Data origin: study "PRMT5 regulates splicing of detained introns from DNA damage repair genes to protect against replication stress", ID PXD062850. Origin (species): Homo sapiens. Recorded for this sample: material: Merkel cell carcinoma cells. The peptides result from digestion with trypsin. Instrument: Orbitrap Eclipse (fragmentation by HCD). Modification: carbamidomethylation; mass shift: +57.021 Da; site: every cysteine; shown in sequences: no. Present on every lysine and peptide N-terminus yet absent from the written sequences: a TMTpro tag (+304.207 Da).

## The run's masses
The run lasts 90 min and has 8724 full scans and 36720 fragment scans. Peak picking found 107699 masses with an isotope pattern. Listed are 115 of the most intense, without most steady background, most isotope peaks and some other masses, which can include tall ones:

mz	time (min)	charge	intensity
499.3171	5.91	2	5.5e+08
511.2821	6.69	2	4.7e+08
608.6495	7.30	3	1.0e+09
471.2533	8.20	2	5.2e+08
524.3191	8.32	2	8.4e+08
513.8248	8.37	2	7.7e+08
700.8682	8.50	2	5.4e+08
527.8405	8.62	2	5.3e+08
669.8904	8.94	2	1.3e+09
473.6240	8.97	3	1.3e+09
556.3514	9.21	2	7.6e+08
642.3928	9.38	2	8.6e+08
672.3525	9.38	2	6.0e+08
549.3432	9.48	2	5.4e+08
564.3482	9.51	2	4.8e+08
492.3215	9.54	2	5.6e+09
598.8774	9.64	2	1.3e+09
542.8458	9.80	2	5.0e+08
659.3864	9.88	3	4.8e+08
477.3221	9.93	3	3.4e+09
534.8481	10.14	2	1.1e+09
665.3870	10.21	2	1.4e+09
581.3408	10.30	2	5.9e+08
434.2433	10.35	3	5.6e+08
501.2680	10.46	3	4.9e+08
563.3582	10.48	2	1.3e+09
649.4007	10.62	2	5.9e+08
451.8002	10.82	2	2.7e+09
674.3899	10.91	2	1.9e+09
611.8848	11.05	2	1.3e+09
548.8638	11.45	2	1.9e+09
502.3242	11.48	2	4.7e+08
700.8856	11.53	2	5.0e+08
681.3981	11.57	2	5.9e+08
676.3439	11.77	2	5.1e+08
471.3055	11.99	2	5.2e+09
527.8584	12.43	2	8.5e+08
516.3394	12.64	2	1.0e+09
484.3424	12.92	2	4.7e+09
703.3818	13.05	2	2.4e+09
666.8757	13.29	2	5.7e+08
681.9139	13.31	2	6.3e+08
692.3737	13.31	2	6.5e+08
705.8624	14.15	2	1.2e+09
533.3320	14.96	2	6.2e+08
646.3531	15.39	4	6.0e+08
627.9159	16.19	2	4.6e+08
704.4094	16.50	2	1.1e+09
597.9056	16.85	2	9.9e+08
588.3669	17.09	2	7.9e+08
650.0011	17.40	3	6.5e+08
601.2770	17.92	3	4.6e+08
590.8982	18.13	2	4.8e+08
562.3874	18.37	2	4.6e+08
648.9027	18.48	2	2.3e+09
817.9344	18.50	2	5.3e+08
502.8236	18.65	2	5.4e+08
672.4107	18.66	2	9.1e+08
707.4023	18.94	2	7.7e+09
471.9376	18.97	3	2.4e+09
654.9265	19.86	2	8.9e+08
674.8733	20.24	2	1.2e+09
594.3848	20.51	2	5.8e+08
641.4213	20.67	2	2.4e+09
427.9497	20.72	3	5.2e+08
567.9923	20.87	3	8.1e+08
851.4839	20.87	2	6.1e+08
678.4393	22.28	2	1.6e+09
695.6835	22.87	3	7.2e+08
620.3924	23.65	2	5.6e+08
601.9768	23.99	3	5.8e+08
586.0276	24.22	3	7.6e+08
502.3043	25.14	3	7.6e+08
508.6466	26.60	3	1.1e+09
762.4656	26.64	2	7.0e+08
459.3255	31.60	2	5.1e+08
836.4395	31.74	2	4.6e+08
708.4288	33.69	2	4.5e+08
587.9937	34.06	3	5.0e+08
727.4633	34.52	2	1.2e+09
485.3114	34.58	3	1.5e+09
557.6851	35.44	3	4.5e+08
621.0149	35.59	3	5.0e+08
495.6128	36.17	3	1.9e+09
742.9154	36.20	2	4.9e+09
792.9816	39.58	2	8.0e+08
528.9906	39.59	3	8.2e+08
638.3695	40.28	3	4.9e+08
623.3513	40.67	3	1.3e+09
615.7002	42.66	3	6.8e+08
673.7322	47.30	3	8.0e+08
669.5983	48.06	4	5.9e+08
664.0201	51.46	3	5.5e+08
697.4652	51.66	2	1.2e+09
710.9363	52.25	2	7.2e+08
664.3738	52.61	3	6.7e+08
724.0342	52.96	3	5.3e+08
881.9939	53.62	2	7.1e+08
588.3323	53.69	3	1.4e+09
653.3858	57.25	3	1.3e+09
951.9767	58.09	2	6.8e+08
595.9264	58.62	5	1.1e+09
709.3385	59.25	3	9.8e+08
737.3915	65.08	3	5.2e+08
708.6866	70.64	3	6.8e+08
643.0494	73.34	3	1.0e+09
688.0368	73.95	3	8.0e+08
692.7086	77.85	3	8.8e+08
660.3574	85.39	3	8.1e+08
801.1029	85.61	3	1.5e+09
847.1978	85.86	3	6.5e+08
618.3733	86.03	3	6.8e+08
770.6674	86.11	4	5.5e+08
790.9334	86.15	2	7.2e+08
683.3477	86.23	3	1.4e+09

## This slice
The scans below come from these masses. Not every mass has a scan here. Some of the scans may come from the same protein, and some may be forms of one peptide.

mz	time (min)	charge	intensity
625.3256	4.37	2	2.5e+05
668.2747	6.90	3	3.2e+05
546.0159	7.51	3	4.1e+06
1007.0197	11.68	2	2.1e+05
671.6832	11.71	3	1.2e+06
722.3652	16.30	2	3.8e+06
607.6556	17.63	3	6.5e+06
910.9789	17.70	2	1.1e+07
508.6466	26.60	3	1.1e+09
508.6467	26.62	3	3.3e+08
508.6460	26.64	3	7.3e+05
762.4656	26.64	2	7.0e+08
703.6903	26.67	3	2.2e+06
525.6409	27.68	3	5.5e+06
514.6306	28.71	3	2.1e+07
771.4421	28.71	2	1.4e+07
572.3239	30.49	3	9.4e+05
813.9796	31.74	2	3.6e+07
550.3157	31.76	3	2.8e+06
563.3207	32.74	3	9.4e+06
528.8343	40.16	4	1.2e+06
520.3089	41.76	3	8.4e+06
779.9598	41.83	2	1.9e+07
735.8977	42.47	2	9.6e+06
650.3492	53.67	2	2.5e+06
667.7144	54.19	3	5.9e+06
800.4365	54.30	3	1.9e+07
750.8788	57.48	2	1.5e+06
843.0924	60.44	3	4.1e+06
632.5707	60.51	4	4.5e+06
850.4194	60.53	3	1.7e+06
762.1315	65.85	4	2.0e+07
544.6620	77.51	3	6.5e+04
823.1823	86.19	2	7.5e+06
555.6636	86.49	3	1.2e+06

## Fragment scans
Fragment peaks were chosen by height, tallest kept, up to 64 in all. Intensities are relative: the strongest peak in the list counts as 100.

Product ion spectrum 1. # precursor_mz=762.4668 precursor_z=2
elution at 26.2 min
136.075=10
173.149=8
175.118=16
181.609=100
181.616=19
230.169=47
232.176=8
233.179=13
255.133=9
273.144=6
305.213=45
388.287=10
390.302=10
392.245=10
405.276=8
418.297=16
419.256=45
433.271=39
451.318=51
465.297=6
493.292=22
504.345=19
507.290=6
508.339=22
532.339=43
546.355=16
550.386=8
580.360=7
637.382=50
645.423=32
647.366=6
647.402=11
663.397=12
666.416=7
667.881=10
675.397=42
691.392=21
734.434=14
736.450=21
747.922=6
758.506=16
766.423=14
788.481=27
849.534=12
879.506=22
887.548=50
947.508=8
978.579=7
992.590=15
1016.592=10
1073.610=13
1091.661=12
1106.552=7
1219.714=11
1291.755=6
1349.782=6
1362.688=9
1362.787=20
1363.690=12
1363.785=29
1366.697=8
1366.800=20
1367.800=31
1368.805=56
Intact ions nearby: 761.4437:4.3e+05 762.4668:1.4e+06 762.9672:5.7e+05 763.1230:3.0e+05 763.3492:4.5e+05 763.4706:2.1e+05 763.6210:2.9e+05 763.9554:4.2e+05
ID: QLEIVGEK
Assignment confidence: 0.98
Source protein: Protein O-mannosyl-transferase 1 (POMT1, Q9Y6A1)
Peak identities: 305.213 = whole tag | 405.276 = a1 | 433.271 = b1 | 451.318 = y1 | 546.355 = b2 | 580.360 = y2 | 637.382 = y3 | 647.402 = a3 | 675.397 = b3 | 736.450 = y4 | 788.481 = b4 | 849.534 = y5 | 887.548 = b5 | 978.579 = y6 | 1073.610 = b7 | 1091.661 = y7

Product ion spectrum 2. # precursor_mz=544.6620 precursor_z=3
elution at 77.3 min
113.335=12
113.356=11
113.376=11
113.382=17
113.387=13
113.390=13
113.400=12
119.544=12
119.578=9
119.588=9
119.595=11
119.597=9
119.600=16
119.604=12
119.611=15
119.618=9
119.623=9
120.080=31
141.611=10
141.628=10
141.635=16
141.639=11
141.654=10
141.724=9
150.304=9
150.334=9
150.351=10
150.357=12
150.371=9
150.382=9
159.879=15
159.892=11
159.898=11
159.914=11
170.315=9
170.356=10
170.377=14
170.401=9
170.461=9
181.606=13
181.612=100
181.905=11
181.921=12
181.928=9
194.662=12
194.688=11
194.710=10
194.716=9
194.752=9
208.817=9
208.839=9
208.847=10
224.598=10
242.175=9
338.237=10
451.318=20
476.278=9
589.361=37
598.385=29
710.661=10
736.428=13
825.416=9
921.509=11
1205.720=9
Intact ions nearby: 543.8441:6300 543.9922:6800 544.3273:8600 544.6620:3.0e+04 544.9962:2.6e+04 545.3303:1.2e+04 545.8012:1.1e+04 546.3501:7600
ID: GNIFANLFK
Assignment confidence: 0.99
Source protein: ADP-ribosylation factor 1 (ARF1, P84077)
Peak identities: 120.080 = immonium F | 451.318 = y1 | 476.278 = b2 | 589.361 = b3 | 598.385 = y2 | 736.428 = b4 | 921.509 = b6

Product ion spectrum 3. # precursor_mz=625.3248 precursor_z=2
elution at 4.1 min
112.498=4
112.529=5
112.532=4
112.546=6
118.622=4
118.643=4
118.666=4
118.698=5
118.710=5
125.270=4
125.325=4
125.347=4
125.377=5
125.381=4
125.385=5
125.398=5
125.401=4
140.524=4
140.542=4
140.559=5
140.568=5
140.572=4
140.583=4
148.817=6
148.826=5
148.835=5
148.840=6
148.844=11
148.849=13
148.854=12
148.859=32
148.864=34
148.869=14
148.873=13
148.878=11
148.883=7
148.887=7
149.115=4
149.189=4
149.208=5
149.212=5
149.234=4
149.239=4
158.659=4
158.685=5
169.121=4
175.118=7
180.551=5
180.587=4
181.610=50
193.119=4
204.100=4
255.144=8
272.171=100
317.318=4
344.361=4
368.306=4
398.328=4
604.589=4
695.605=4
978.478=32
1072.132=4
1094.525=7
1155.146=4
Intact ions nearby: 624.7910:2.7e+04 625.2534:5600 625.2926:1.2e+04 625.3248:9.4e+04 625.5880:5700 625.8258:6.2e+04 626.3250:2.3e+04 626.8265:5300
ID: unassigned

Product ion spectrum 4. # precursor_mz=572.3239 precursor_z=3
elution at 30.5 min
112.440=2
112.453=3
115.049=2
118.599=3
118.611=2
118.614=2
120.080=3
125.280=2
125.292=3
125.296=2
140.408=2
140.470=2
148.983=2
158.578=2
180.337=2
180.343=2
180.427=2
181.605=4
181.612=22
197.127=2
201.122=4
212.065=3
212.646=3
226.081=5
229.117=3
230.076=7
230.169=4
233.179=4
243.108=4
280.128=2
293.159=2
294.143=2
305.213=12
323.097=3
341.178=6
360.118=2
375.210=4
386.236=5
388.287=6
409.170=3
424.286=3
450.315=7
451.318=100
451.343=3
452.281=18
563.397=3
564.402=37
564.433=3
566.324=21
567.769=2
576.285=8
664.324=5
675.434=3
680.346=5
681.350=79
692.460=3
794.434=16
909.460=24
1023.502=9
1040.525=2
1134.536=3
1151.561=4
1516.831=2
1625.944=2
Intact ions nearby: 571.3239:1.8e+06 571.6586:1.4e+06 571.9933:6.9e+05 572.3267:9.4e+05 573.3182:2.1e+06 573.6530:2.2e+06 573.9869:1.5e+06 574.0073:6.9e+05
ID: FNDLDNQIK
Assignment confidence: 0.99
Source protein: Cyclin-dependent kinase 1 (CDK1, P06493)
Peak identities: 120.080 = immonium F | 201.122 = internal-DL-CO | 229.117 = internal-DL | 230.076 = internal-ND | 243.108 = internal-NQ | 305.213 = whole tag | 424.286 = a1 | 451.318 = y1 | 452.281 = b1 | 564.402 = y2 | 566.324 = b2 | 664.324 = b3-NH3 | 675.434 = y3-NH3 | 681.350 = b3 | 692.460 = y3 | 794.434 = b4 | 909.460 = b5 | 1023.502 = b6 | 1134.536 = b7-NH3 | 1151.561 = b7

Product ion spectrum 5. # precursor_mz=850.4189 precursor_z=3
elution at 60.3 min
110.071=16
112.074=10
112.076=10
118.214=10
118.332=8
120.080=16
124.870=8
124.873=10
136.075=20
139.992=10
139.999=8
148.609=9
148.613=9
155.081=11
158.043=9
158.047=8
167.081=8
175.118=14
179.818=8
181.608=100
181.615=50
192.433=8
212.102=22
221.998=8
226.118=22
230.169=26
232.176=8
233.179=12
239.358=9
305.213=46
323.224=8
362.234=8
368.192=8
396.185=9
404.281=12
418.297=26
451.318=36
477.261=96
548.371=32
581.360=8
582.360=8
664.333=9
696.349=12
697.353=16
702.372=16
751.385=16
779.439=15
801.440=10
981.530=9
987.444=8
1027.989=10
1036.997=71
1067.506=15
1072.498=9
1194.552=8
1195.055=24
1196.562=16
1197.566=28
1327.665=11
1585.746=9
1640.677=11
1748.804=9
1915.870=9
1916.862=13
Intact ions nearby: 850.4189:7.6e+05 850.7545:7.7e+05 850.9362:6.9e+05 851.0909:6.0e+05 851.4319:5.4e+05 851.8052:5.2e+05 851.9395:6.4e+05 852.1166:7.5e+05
ID: unknown

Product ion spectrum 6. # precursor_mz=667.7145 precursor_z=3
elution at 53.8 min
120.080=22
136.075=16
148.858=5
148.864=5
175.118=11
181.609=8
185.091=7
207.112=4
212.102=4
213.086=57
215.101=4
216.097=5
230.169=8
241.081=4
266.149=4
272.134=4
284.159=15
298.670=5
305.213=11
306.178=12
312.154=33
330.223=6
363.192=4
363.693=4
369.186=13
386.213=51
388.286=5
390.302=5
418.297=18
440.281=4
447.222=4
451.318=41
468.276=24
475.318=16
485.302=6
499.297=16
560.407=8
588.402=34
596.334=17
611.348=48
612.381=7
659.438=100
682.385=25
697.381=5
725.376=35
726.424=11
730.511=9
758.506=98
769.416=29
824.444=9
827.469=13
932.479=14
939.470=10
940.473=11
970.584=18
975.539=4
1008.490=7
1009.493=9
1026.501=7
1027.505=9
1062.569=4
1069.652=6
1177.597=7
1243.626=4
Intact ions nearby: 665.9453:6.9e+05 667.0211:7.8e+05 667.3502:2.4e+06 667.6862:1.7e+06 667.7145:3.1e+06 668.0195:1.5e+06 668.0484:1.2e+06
ID: IGIAVPDVYSACK
Assignment confidence: 0.99
Source protein: Lactoylglutathione lyase (GLO1, Q04760)
Peak identities: 136.075 = immonium Y | 185.091 = internal-PD-CO | 213.086 = internal-PD | 215.101 = internal-DV | 305.213 = whole tag | 306.178 = y2²⁺ | 312.154 = internal-VPD | 390.302 = a1 | 418.297 = b1 | 451.318 = y1 | 475.318 = b2 | 560.407 = a3 | 588.402 = b3 | 611.348 = y2 | 659.438 = b4 | 682.385 = y3 | 730.511 = a5 | 758.506 = b5 | 769.416 = y4 | 932.479 = y5 | 970.584 = b7 | 1069.652 = b8 | 1243.626 = y8

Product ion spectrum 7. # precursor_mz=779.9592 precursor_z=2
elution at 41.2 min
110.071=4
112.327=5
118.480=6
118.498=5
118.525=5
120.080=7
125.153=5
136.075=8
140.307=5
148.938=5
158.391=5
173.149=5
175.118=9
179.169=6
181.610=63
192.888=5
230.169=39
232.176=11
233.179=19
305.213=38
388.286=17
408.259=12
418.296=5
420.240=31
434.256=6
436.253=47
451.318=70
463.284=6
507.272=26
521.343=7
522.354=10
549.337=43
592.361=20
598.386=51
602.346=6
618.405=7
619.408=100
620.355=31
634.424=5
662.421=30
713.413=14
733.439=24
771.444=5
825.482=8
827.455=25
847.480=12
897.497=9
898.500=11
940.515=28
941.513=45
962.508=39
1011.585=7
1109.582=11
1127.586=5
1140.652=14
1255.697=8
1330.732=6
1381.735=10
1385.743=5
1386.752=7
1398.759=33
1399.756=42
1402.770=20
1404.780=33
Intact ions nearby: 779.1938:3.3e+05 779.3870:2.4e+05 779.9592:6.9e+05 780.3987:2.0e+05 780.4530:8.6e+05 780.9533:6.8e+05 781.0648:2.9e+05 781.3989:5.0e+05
ID: MLIYDPAK
Assignment confidence: 0.99
Source protein: Cyclin-dependent kinase 1 (CDK1, P06493)
Peak identities: 136.075 = immonium Y | 305.213 = whole tag | 408.259 = a1 | 436.253 = b1 | 451.318 = y1 | 521.343 = a2 | 522.354 = y2 | 549.337 = b2 | 619.408 = y3 | 634.424 = a3 | 662.421 = b3 | 771.444 = prec-NH3²⁺ | 825.482 = b4 | 897.497 = y5 | 940.515 = b5

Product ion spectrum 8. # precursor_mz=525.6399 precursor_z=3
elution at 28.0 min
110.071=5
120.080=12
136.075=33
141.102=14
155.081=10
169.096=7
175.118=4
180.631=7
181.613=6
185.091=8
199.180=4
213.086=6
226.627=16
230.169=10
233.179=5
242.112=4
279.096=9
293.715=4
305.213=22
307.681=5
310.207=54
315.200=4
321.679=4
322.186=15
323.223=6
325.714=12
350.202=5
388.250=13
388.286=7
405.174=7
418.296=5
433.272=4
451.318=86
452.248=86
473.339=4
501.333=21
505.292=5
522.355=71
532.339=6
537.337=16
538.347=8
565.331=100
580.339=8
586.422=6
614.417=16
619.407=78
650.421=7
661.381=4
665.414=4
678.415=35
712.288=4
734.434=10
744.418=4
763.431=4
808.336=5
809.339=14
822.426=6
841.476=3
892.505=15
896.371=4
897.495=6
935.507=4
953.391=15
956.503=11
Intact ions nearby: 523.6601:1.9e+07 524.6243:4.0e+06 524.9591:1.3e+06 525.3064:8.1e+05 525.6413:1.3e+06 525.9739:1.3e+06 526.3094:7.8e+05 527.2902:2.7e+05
Against scan 7, this peptide measures about 15.99 Da heavier. Recurring here: scan 7's y1, y2, y3 and y5. Moved by the same mass: scan 7's b1 to 452.248, b2 to 565.331, b3 to 678.415, b4 to 841.476, b5 to 956.503.
ID: M[Oxidation]LIYDPAK
Assignment confidence: 0.99
Source protein: Cyclin-dependent kinase 1 (CDK1, P06493)
Peak identities: 136.075 = immonium Y | 141.102 = internal-PA-CO | 169.096 = internal-PA | 185.091 = internal-DP-CO | 213.086 = internal-DP | 279.096 = internal-YD | 305.213 = whole tag | 310.207 = y3²⁺ | 451.318 = y1 | 452.248 = b1 | 501.333 = b2-CH4SO | 522.355 = y2 | 537.337 = a2 | 565.331 = b2 | 614.417 = b3-CH4SO | 619.407 = y3 | 650.421 = a3 | 678.415 = b3 | 734.434 = y4 | 841.476 = b4 | 892.505 = b5-CH4SO | 897.495 = y5 | 956.503 = b5

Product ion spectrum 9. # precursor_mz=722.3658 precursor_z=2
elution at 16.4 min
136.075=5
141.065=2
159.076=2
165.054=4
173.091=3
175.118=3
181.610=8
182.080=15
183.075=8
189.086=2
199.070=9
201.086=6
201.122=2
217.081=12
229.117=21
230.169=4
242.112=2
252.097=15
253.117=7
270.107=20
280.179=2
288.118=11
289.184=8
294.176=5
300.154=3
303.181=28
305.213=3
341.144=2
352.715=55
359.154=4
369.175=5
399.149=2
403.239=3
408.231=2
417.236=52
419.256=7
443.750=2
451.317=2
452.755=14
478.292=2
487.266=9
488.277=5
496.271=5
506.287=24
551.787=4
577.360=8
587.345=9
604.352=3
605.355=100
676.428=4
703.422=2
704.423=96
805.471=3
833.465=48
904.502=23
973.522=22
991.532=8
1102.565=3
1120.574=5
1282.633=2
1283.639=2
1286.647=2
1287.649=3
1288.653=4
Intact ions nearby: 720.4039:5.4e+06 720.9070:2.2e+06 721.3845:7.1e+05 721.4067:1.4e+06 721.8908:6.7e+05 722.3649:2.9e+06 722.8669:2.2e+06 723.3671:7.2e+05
ID: NSVVEASEAAY
Assignment confidence: 0.99
Source protein: 14-3-3 protein eta (YWHAH, Q04917)
Peak identities: 136.075 = immonium Y | 141.065 = internal-AS-H2O | 159.076 = internal-AS | 173.091 = internal-EA-CO | 182.080 = y1 | 183.075 = internal-EA-H2O | 189.086 = internal-SE-CO | 199.070 = internal-SE-H2O | 201.086 = internal-EA | 201.122 = internal-VE-CO | 217.081 = internal-SE | 229.117 = internal-VE | 253.117 = y2 | 270.107 = internal-EAS-H2O | 288.118 = internal-EAS | 300.154 = internal-VEA | 305.213 = whole tag | 359.154 = internal-ASEA | 419.256 = b1 | 478.292 = a2 | 488.277 = b2-H2O | 506.287 = b2 | 577.360 = a3 | 587.345 = b3-H2O | 605.355 = b3 | 676.428 = a4 | 704.423 = b4 | 805.471 = a5 | 833.465 = b5 | 904.502 = b6 | 973.522 = b7-H2O | 991.532 = b7 | 1102.565 = b8-H2O | 1120.574 = b8

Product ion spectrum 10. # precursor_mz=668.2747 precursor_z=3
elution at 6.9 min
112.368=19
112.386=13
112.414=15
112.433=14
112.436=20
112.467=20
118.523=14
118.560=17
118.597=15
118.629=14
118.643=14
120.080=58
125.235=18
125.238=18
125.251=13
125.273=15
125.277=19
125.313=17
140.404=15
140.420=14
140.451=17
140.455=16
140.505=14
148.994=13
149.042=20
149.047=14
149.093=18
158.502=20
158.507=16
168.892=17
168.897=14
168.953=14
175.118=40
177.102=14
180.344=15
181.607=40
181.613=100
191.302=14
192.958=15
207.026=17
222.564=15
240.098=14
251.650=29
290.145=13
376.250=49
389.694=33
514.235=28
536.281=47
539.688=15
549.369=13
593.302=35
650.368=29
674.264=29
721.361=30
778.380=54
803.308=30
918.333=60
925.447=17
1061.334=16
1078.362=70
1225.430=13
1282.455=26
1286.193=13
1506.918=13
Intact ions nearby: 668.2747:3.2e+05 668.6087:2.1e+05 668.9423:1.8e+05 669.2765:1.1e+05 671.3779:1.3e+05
ID: ACGQGFCDECSHDR
Assignment confidence: 0.99
Source protein: Zinc finger FYVE domain-containing protein 1 (ZFYVE1, Q9HBF4)
Peak identities: 120.080 = immonium F | 175.118 = y1 | 290.145 = y2 | 376.250 = b1 | 514.235 = y4 | 536.281 = b2 | 539.688 = y8²⁺ | 593.302 = b3 | 674.264 = y5 | 721.361 = b4 | 778.380 = b5 | 803.308 = y6 | 918.333 = y7 | 925.447 = b6 | 1061.334 = y8-NH3 | 1078.362 = y8 | 1225.430 = y9 | 1282.455 = y10

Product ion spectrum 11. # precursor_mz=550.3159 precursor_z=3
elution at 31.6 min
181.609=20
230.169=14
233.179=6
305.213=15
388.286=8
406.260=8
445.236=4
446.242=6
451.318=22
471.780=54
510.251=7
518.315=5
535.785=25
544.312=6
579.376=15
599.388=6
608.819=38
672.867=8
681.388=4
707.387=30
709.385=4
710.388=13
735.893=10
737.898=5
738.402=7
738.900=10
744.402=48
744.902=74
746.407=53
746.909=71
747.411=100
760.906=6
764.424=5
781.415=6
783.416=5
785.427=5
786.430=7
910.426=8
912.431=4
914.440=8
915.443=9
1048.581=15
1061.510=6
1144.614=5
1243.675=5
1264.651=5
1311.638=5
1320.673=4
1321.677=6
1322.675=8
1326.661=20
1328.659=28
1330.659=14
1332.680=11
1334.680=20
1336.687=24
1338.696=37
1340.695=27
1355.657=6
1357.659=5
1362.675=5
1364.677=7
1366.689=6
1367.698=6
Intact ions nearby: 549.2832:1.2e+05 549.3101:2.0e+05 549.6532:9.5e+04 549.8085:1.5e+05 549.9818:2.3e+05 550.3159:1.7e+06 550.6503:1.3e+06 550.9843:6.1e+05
ID: TVSDLIDQK plus a sodium ion in place of a proton (+21.982 Da), site not determined
Assignment confidence: 0.35
Alternatives: another sequence or form (prob. 0.65)
Source protein: Eukaryotic translation initiation factor 3 subunit L (EIF3L, Q9Y262), if the peptide is right
Peak identities: 305.213 = whole tag | 406.260 = b1 | 451.318 = y1 | 471.780 = y5²⁺ | 544.312 = prec-H2O³⁺ | 579.376 = y2 | 707.387 = b4 | 1144.614 = y7 | 1243.675 = y8

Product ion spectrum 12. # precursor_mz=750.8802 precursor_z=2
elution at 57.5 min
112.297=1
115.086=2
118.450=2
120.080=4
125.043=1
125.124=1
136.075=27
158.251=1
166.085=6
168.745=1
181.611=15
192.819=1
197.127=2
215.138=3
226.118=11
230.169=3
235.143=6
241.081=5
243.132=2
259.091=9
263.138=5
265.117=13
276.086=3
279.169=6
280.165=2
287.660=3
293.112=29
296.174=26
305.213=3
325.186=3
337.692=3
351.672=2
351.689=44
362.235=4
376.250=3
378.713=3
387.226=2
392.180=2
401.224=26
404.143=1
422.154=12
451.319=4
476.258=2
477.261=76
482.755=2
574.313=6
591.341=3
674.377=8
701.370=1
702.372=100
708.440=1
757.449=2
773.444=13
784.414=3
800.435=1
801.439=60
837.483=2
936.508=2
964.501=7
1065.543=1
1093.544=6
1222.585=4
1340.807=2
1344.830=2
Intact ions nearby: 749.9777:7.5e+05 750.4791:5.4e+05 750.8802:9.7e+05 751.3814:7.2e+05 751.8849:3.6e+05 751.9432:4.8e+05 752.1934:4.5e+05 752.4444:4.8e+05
ID: GDPQVYEELF
Assignment confidence: 0.99
Source protein: Eukaryotic translation initiation factor 3 subunit L (EIF3L, Q9Y262)
Peak identities: 120.080 = immonium F | 136.075 = immonium Y | 166.085 = y1 | 215.138 = internal-EL-CO | 226.118 = internal-PQ | 235.143 = internal-VY-CO | 241.081 = internal-EE-H2O | 243.132 = internal-EL | 259.091 = internal-EE | 263.138 = internal-VY | 265.117 = internal-YE-CO | 279.169 = y2 | 293.112 = internal-YE | 305.213 = whole tag | 325.186 = internal-PQV | 362.235 = b1 | 392.180 = internal-VYE | 404.143 = internal-YEE-H2O | 422.154 = internal-YEE | 477.261 = b2 | 574.313 = b3 | 674.377 = a4 | 702.372 = b4 | 773.444 = a5 | 784.414 = b5-NH3 | 801.439 = b5 | 936.508 = a6 | 964.501 = b6 | 1065.543 = a7 | 1093.544 = b7 | 1222.585 = b8

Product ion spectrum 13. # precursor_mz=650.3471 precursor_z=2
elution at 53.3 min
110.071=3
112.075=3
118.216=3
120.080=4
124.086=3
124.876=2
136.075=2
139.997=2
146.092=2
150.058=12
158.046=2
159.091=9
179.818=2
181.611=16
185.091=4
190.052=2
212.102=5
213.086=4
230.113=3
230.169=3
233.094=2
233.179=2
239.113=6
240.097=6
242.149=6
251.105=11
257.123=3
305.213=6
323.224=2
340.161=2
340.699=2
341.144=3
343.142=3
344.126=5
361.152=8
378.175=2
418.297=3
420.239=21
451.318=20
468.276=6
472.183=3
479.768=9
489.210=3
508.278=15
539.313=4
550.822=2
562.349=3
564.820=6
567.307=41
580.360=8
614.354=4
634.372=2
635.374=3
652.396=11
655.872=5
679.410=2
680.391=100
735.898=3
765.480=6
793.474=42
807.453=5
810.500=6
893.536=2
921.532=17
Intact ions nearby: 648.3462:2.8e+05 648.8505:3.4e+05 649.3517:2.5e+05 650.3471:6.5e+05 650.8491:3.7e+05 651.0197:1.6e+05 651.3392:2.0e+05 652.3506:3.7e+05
ID: DFLLQQTM
Assignment confidence: 0.99
Source protein: Lactoylglutathione lyase (GLO1, Q04760)
Peak identities: 120.080 = immonium F | 150.058 = y1 | 212.102 = internal-QT-H2O | 230.113 = internal-QT | 233.094 = y2-H2O | 242.149 = internal-LQ | 251.105 = y2 | 257.123 = internal-QQ | 305.213 = whole tag | 361.152 = y3-H2O | 420.239 = b1 | 489.210 = y4-H2O | 539.313 = a2 | 567.307 = b2 | 652.396 = a3 | 680.391 = b3 | 765.480 = a4 | 793.474 = b4 | 893.536 = a5 | 921.532 = b5

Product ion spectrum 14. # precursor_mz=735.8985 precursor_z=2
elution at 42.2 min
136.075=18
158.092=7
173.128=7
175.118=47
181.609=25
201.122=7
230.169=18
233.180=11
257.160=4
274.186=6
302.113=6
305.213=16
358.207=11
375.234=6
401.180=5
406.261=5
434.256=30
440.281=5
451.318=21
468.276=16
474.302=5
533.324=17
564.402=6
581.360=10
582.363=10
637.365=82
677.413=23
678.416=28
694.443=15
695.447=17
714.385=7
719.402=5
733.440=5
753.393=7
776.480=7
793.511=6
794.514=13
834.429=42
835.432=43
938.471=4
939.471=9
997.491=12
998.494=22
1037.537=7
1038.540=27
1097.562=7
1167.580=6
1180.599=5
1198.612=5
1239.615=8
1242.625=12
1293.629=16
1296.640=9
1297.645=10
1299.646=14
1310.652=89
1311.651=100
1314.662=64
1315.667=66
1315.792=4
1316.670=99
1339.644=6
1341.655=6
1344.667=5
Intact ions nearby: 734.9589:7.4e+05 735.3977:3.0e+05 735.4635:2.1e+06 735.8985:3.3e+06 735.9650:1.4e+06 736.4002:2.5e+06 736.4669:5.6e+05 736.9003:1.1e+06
ID: EVWDYVTVR
Assignment confidence: 0.99
Source protein: Retinoid-inducible serine carboxypeptidase (SCPEP1, Q9HB40)
Peak identities: 136.075 = immonium Y | 158.092 = y1-NH3 | 175.118 = y1 | 257.160 = y2-NH3 | 274.186 = y2 | 305.213 = whole tag | 358.207 = y3-NH3 | 375.234 = y3 | 401.180 = internal-VWD | 406.261 = a1 | 434.256 = b1 | 474.302 = y4 | 533.324 = b2 | 637.365 = y5 | 719.402 = b3 | 834.429 = b4 | 835.432 = b4 isotope | 938.471 = y7 | 997.491 = b5 | 1037.537 = y8

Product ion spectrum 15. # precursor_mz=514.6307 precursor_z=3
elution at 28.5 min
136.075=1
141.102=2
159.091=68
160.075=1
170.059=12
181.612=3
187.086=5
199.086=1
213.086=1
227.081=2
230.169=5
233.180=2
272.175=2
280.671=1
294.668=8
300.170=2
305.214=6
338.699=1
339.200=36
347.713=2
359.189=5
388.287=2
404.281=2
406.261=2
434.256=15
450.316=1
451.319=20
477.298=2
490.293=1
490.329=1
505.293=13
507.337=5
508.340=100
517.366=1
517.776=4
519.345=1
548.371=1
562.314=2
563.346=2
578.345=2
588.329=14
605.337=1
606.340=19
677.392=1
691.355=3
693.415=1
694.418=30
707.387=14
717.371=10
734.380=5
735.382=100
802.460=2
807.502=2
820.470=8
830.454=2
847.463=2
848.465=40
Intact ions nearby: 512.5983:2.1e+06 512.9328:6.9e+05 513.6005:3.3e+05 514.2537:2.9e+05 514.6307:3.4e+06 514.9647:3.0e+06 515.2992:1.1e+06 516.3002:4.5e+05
ID: EATELWGK
Assignment confidence: 0.99
Source protein: Retinoid-inducible serine carboxypeptidase (SCPEP1, Q9HB40)
Peak identities: 159.091 = immonium W | 272.175 = internal-LW-CO | 300.170 = internal-LW | 305.214 = whole tag | 339.200 = y3-NH3²⁺ | 347.713 = y3²⁺ | 406.261 = a1 | 434.256 = b1 | 451.319 = y1 | 477.298 = a2 | 490.329 = y2-H2O | 505.293 = b2 | 508.340 = y2 | 578.345 = a3 | 588.329 = b3-H2O | 606.340 = b3 | 677.392 = y3-NH3 | 694.418 = y3 | 707.387 = a4 | 717.371 = b4-H2O | 735.382 = b4 | 807.502 = y4 | 820.470 = a5 | 830.454 = b5-H2O | 848.465 = b5

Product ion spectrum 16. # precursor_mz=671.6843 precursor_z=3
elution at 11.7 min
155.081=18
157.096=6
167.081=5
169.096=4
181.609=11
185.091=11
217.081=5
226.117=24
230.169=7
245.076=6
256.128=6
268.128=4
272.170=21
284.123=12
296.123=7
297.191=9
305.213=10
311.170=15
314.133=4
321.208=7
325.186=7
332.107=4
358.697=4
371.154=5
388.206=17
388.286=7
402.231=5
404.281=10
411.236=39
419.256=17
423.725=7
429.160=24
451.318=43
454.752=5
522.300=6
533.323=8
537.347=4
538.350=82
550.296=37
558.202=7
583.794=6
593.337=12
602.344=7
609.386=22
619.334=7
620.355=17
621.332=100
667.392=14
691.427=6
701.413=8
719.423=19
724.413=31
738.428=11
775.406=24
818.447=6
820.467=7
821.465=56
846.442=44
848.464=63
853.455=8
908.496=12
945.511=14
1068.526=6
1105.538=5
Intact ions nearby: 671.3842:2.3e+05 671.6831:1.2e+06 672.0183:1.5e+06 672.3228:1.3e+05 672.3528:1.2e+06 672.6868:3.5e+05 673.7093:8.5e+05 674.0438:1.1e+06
ID: NMAPGAVCSPGESK
Assignment confidence: 0.99
Source protein: 182 kDa tankyrase-1-binding protein (TNKS1BP1, Q9C0C2)
Peak identities: 155.081 = internal-PG | 157.096 = internal-SP-CO | 167.081 = internal-SP-H2O | 169.096 = internal-AP | 185.091 = internal-SP | 217.081 = internal-ES | 226.117 = internal-APG | 284.123 = internal-PGE | 305.213 = whole tag | 325.186 = internal-PGAV | 371.154 = internal-SPGE | 402.231 = y5-H2O²⁺ | 411.236 = y5²⁺ | 419.256 = b1 | 451.318 = y1 | 454.752 = y6²⁺ | 522.300 = a2 | 538.350 = y2 | 550.296 = b2 | 593.337 = a3 | 621.332 = b3 | 667.392 = y3 | 724.413 = y4 | 775.406 = b5 | 818.447 = a6 | 821.465 = y5 | 846.442 = b6 | 908.496 = y6 | 945.511 = b7 | 1068.526 = y7 | 1105.538 = b8

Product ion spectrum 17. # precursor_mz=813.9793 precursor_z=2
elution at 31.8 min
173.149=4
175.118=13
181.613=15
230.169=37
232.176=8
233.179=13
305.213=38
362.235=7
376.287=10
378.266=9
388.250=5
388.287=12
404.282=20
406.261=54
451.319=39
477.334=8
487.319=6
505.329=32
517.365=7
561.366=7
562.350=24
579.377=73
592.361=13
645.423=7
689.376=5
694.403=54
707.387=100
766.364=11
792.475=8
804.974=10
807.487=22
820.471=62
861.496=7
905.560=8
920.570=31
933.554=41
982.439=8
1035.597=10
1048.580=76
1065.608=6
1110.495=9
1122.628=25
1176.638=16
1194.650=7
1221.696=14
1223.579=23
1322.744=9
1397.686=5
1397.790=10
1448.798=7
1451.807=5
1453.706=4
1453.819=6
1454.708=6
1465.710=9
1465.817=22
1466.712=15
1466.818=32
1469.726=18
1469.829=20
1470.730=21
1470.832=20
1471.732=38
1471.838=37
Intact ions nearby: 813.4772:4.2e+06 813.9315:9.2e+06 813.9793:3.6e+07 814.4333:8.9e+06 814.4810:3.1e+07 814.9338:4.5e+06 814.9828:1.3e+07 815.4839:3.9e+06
ID: TVSDLIDQK
Assignment confidence: 0.99
Source protein: Eukaryotic translation initiation factor 3 subunit L (EIF3L, Q9Y262)
Peak identities: 305.213 = whole tag | 378.266 = a1 | 406.261 = b1 | 451.319 = y1 | 477.334 = a2 | 487.319 = b2-H2O | 505.329 = b2 | 561.366 = y2-H2O | 562.350 = y2-NH3 | 579.377 = y2 | 592.361 = b3 | 689.376 = b4-H2O | 694.403 = y3 | 707.387 = b4 | 792.475 = a5 | 804.974 = prec-H2O²⁺ | 807.487 = y4 | 820.471 = b5 | 905.560 = a6 | 920.570 = y5 | 933.554 = b6 | 1035.597 = y6 | 1048.580 = b7 | 1122.628 = y7 | 1176.638 = b8 | 1221.696 = y8

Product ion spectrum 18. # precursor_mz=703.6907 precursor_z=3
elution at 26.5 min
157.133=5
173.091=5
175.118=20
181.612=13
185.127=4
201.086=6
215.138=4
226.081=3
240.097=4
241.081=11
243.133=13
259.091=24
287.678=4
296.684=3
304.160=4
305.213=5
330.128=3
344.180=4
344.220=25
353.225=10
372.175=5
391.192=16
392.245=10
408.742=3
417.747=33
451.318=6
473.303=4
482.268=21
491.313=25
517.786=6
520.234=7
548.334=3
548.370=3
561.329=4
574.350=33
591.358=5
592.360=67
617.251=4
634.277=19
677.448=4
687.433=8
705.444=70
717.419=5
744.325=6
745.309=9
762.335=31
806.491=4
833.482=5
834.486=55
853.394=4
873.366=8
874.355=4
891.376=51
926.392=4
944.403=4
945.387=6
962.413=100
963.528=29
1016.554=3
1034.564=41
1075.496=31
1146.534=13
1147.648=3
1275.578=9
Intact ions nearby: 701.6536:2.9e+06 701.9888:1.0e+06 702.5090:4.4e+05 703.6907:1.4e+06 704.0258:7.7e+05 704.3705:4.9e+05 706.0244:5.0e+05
ID: SVTLEEAIAEQNESER
Assignment confidence: 0.99
Source protein: BCL-6 corepressor (BCOR, Q6W2J9)
Peak identities: 157.133 = internal-AI-CO | 173.091 = internal-EA-CO | 175.118 = y1 | 185.127 = internal-AI | 201.086 = internal-EA | 215.138 = internal-TL | 241.081 = internal-EE-H2O | 243.133 = internal-LE | 259.091 = internal-EE | 304.160 = y2 | 305.213 = whole tag | 330.128 = internal-EEA | 344.180 = internal-TLE | 372.175 = internal-LEE | 391.192 = y3 | 392.245 = b1 | 473.303 = b2-H2O | 491.313 = b2 | 520.234 = y4 | 574.350 = b3-H2O | 592.360 = b3 | 617.251 = y5-NH3 | 634.277 = y5 | 677.448 = a4 | 687.433 = b4-H2O | 705.444 = b4 | 744.325 = y6-H2O | 745.309 = y6-NH3 | 762.335 = y6 | 806.491 = a5 | 834.486 = b5 | 873.366 = y7-H2O | 874.355 = y7-NH3 | 891.376 = y7 | 944.403 = y8-H2O | 945.387 = y8-NH3 | 962.413 = y8 | 963.528 = b6 | 1016.554 = b7-H2O | 1034.564 = b7 | 1075.496 = y9 | 1146.534 = y10 | 1147.648 = b8 | 1275.578 = y11

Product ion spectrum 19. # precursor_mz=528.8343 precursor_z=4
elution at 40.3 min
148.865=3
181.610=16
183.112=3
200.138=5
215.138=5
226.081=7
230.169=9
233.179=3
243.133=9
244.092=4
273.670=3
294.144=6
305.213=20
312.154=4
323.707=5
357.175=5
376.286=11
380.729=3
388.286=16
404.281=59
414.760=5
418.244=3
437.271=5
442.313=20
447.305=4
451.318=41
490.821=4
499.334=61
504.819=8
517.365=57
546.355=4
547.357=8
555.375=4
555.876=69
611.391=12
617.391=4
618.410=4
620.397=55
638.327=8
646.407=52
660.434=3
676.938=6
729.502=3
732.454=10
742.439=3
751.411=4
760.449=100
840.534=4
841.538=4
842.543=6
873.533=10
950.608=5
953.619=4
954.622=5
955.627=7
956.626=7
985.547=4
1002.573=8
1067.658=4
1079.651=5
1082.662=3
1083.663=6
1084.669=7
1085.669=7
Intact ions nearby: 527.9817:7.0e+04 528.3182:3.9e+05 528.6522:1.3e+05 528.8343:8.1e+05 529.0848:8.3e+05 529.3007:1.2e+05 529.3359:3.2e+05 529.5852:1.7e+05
ID: VLENIELNKK
Assignment confidence: 0.99
Source protein: Eukaryotic translation initiation factor 3 subunit L (EIF3L, Q9Y262)
Peak identities: 215.138 = internal-LE-CO | 226.081 = internal-EN-H2O | 243.133 = internal-LE | 244.092 = internal-EN | 305.213 = whole tag | 357.175 = internal-LEN | 376.286 = a1 | 404.281 = b1 | 442.313 = y2²⁺ | 451.318 = y1 | 490.821 = y3-NH3²⁺ | 499.334 = y3²⁺ | 517.365 = b2 | 547.357 = y4-NH3²⁺ | 555.876 = y4²⁺ | 611.391 = y5-H2O²⁺ | 618.410 = a3 | 620.397 = y5²⁺ | 646.407 = b3 | 660.434 = internal-LNK | 676.938 = y6²⁺ | 732.454 = a4 | 742.439 = b4-H2O | 760.449 = b4 | 873.533 = b5 | 985.547 = b6-NH3 | 1002.573 = b6

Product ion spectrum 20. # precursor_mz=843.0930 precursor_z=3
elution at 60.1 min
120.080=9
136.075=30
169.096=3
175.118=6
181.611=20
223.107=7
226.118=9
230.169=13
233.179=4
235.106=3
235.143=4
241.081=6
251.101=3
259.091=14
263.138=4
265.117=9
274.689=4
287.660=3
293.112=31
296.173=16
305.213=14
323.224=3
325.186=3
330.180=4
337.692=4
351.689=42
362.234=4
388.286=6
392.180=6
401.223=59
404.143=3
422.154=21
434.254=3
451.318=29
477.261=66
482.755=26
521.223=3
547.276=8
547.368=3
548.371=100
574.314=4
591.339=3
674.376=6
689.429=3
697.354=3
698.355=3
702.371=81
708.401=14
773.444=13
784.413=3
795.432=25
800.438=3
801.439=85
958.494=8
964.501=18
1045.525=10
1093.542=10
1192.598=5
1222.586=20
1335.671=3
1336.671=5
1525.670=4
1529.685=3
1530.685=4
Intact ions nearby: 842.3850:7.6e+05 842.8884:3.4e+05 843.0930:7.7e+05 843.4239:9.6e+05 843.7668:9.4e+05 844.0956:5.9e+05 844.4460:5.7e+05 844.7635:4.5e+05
Relative to scan 12, this peptide measures about 1026.51 Da heavier. Shared peaks include that scan's b1, b2, b3, b4, b5, b6, b7 and b8. Moved by the same mass: scan 12's y1 to 1192.598 (y7 here).
ID: GDPQVYEELFSYSCPK
Assignment confidence: 0.99
Source protein: Eukaryotic translation initiation factor 3 subunit L (EIF3L, Q9Y262)
Peak identities: 120.080 = immonium F | 136.075 = immonium Y | 223.107 = internal-SY-CO | 226.118 = internal-PQ | 235.106 = internal-FS | 235.143 = internal-VY-CO | 241.081 = internal-EE-H2O | 251.101 = internal-SY | 259.091 = internal-EE | 263.138 = internal-VY | 265.117 = internal-YE-CO | 274.689 = y2²⁺ | 293.112 = internal-YE | 305.213 = whole tag | 325.186 = internal-PQV | 362.234 = b1 | 392.180 = internal-VYE | 404.143 = internal-YEE-H2O | 422.154 = internal-YEE | 451.318 = y1 | 477.261 = b2 | 521.223 = internal-VYEE | 548.371 = y2 | 574.314 = b3 | 674.376 = a4 | 702.371 = b4 | 708.401 = y3 | 773.444 = a5 | 784.413 = b5-NH3 | 795.432 = y4 | 801.439 = b5 | 958.494 = y5 | 964.501 = b6 | 1045.525 = y6 | 1093.542 = b7 | 1192.598 = y7 | 1222.586 = b8 | 1335.671 = b9 | 1336.671 = b9 isotope

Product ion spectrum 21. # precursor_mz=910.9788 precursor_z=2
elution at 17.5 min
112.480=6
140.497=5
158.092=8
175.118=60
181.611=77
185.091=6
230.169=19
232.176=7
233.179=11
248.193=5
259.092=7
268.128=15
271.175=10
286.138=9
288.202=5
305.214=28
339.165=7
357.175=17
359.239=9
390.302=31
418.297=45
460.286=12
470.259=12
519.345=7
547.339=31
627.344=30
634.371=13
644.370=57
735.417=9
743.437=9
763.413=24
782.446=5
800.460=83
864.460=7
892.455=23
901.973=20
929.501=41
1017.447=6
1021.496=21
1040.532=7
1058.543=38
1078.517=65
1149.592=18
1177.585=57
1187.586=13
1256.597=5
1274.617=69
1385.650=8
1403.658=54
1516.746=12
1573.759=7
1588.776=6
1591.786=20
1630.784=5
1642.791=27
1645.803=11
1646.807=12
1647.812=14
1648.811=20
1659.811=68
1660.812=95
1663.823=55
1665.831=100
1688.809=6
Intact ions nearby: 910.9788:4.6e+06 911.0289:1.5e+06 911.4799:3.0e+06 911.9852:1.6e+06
ID: LESEEEGVPSTAIR
Assignment confidence: 0.99
Source protein: Cyclin-dependent kinase 1 (CDK1, P06493)
Peak identities: 158.092 = y1-NH3 | 175.118 = y1 | 185.091 = internal-PS | 259.092 = internal-EE | 268.128 = internal-EGV-H2O | 271.175 = y2-NH3 | 286.138 = internal-EGV | 288.202 = y2 | 305.214 = whole tag | 357.175 = internal-PSTA | 359.239 = y3 | 390.302 = a1 | 418.297 = b1 | 460.286 = y4 | 470.259 = internal-PSTAI | 519.345 = a2 | 547.339 = b2 | 627.344 = y6-NH3 | 634.371 = b3 | 644.370 = y6 | 735.417 = a4 | 743.437 = y7 | 763.413 = b4 | 782.446 = y8-H2O | 800.460 = y8 | 864.460 = a5 | 892.455 = b5 | 901.973 = prec-H2O²⁺ | 929.501 = y9 | 1021.496 = b6 | 1040.532 = y10-H2O | 1058.543 = y10 | 1078.517 = b7 | 1149.592 = a8 | 1177.585 = b8 | 1187.586 = y11 | 1256.597 = y12-H2O | 1274.617 = y12 | 1385.650 = y13-H2O | 1403.658 = y13

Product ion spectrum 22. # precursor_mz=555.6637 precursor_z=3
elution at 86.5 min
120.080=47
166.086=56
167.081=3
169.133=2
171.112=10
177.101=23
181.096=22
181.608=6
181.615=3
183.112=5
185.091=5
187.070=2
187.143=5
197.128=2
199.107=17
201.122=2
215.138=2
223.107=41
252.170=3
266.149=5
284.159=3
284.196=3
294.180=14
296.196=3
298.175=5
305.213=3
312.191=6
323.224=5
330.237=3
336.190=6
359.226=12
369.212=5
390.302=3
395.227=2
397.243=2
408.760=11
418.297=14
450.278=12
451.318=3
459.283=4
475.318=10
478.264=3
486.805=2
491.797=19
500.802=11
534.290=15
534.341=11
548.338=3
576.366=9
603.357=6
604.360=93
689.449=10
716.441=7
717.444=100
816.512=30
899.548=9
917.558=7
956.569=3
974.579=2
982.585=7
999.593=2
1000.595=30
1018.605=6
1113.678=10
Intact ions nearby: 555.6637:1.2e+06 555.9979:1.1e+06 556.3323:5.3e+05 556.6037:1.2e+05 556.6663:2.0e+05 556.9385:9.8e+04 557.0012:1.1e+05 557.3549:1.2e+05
ID: LGEIVTTIPTIGF
Assignment confidence: 0.99
Source protein: ADP-ribosylation factor 1 (ARF1, P84077) (or a close relative)
Peak identities: 120.080 = immonium F | 166.086 = y1 | 171.112 = internal-IG | 181.096 = internal-PT-H2O | 183.112 = internal-VT-H2O | 187.070 = internal-GE | 187.143 = internal-TI-CO | 197.128 = internal-TI-H2O | 199.107 = internal-PT | 201.122 = internal-VT | 215.138 = internal-TI | 223.107 = y2 | 294.180 = internal-TIP-H2O | 305.213 = whole tag | 312.191 = internal-TIP | 336.190 = y3 | 369.212 = internal-PTIG | 390.302 = a1 | 418.297 = b1 | 475.318 = b2 | 534.290 = y5 | 576.366 = a3 | 604.360 = b3 | 689.449 = a4 | 717.444 = b4 | 816.512 = b5 | 899.548 = b6-H2O | 917.558 = b6 | 1000.595 = b7-H2O | 1018.605 = b7 | 1113.678 = b8-H2O

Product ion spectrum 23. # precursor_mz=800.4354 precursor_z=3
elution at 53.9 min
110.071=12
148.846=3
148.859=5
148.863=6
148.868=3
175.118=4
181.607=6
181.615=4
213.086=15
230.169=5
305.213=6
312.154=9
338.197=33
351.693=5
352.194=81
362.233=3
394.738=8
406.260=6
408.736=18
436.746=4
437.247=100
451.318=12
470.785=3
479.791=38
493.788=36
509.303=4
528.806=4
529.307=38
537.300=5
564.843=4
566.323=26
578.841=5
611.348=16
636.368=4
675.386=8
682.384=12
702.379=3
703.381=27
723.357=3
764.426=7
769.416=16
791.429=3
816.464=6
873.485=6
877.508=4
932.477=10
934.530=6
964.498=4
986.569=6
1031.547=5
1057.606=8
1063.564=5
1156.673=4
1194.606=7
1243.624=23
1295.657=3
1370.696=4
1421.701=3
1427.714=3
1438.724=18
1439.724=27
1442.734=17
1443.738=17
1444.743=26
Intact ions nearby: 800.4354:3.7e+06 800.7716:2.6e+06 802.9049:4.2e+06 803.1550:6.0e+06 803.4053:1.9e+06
Compared with scan 6, this peptide measures about 398.16 Da heavier. The peaks in common include scan 6's y1, y2, y3, y4, y5 and y8. Shifted by that mass: scan 6's b1 to 816.464 (b5 here), b2 to 873.485 (b6 here), b3 to 986.569 (b7 here), b4 to 1057.606 (b8 here), b5 to 1156.673 (b9 here).
ID: GFGHIGIAVPDVYSACK
Assignment confidence: 0.99
Source protein: Lactoylglutathione lyase (GLO1, Q04760)
Peak identities: 110.071 = immonium H | 213.086 = internal-PD | 305.213 = whole tag | 312.154 = internal-VPD | 352.194 = b4²⁺ | 362.233 = b1 | 408.736 = b5²⁺ | 437.247 = b6²⁺ | 451.318 = y1 | 493.788 = b7²⁺ | 509.303 = b2 | 529.307 = b8²⁺ | 566.323 = b3 | 578.841 = b9²⁺ | 611.348 = y2 | 675.386 = a4 | 682.384 = y3 | 703.381 = b4 | 769.416 = y4 | 816.464 = b5 | 873.485 = b6 | 932.477 = y5 | 986.569 = b7 | 1031.547 = y6 | 1057.606 = b8 | 1156.673 = b9 | 1243.624 = y8

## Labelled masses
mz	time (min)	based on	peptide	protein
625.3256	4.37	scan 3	no label	-
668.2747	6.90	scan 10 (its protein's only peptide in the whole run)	ACGQGFCDECSHDR	ZFYVE1 (rests on one peptide)
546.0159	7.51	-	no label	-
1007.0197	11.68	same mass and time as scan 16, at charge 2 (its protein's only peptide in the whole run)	NMAPGAVCSPGESK	TNKS1BP1 (rests on one peptide)
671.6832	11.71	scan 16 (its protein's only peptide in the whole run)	NMAPGAVCSPGESK	TNKS1BP1 (rests on one peptide)
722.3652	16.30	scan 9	NSVVEASEAAY	YWHAH
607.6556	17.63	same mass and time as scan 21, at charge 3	LESEEEGVPSTAIR	CDK1
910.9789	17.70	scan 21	LESEEEGVPSTAIR	CDK1
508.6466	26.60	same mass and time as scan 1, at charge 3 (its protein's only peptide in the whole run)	QLEIVGEK	POMT1 (rests on one peptide)
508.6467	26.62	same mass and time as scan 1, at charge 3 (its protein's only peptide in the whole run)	QLEIVGEK	POMT1 (rests on one peptide)
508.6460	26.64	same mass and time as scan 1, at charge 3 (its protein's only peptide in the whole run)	QLEIVGEK	POMT1 (rests on one peptide)
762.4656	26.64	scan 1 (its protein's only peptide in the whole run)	QLEIVGEK	POMT1 (rests on one peptide)
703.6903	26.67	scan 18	SVTLEEAIAEQNESER	BCOR
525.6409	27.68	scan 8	M[Oxidation]LIYDPAK	CDK1
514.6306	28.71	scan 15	EATELWGK	SCPEP1
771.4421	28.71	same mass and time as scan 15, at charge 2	EATELWGK	SCPEP1
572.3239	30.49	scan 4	FNDLDNQIK	CDK1
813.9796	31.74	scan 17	TVSDLIDQK	EIF3L
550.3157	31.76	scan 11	TVSDLIDQK, carrying a sodium ion in place of a proton (+21.982 Da) at an undetermined site (only a guess)	EIF3L, if the peptide is right
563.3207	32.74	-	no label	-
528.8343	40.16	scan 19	VLENIELNKK	EIF3L
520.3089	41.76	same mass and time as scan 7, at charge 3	MLIYDPAK	CDK1
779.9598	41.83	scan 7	MLIYDPAK	CDK1
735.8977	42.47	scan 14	EVWDYVTVR	SCPEP1
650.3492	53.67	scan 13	DFLLQQTM	GLO1
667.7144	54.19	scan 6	IGIAVPDVYSACK	GLO1
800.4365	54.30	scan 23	GFGHIGIAVPDVYSACK	GLO1
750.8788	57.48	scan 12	GDPQVYEELF	EIF3L
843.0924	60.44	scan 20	GDPQVYEELFSYSCPK	EIF3L
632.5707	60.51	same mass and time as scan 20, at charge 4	GDPQVYEELFSYSCPK	EIF3L
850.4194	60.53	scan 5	no label	-
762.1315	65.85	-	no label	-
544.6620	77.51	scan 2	GNIFANLFK	ARF1
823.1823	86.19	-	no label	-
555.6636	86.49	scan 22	LGEIVTTIPTIGF	ARF1 (or a close relative)

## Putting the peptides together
- Scans 2 and 22: 2 peptides of ADP-ribosylation factor 1 (ARF1, P84077). These scans cover residues 2-10 and 39-51 of its 181 residues. 1 of the peptides could also come from a close relative.
- Scans 4, 7, 8 and 21: 3 peptides of Cyclin-dependent kinase 1 (CDK1, P06493). These scans cover residues 37-50, 267-274 and 287-295 of its 297 residues.
- Scans 6, 13 and 23: 3 peptides of Lactoylglutathione lyase (GLO1, Q04760). These scans cover residues 29-36 and 124-140 of its 184 residues.
- Scans 12, 17, 19 and 20: 4 peptides of Eukaryotic translation initiation factor 3 subunit L (EIF3L, Q9Y262). These scans cover residues 62-70, 293-302 and 404-419 of its 564 residues. Scan 11 may belong here too.
- Scans 14 and 15: 2 peptides of Retinoid-inducible serine carboxypeptidase (SCPEP1, Q9HB40). These scans cover residues 38-46 and 248-255 of its 452 residues.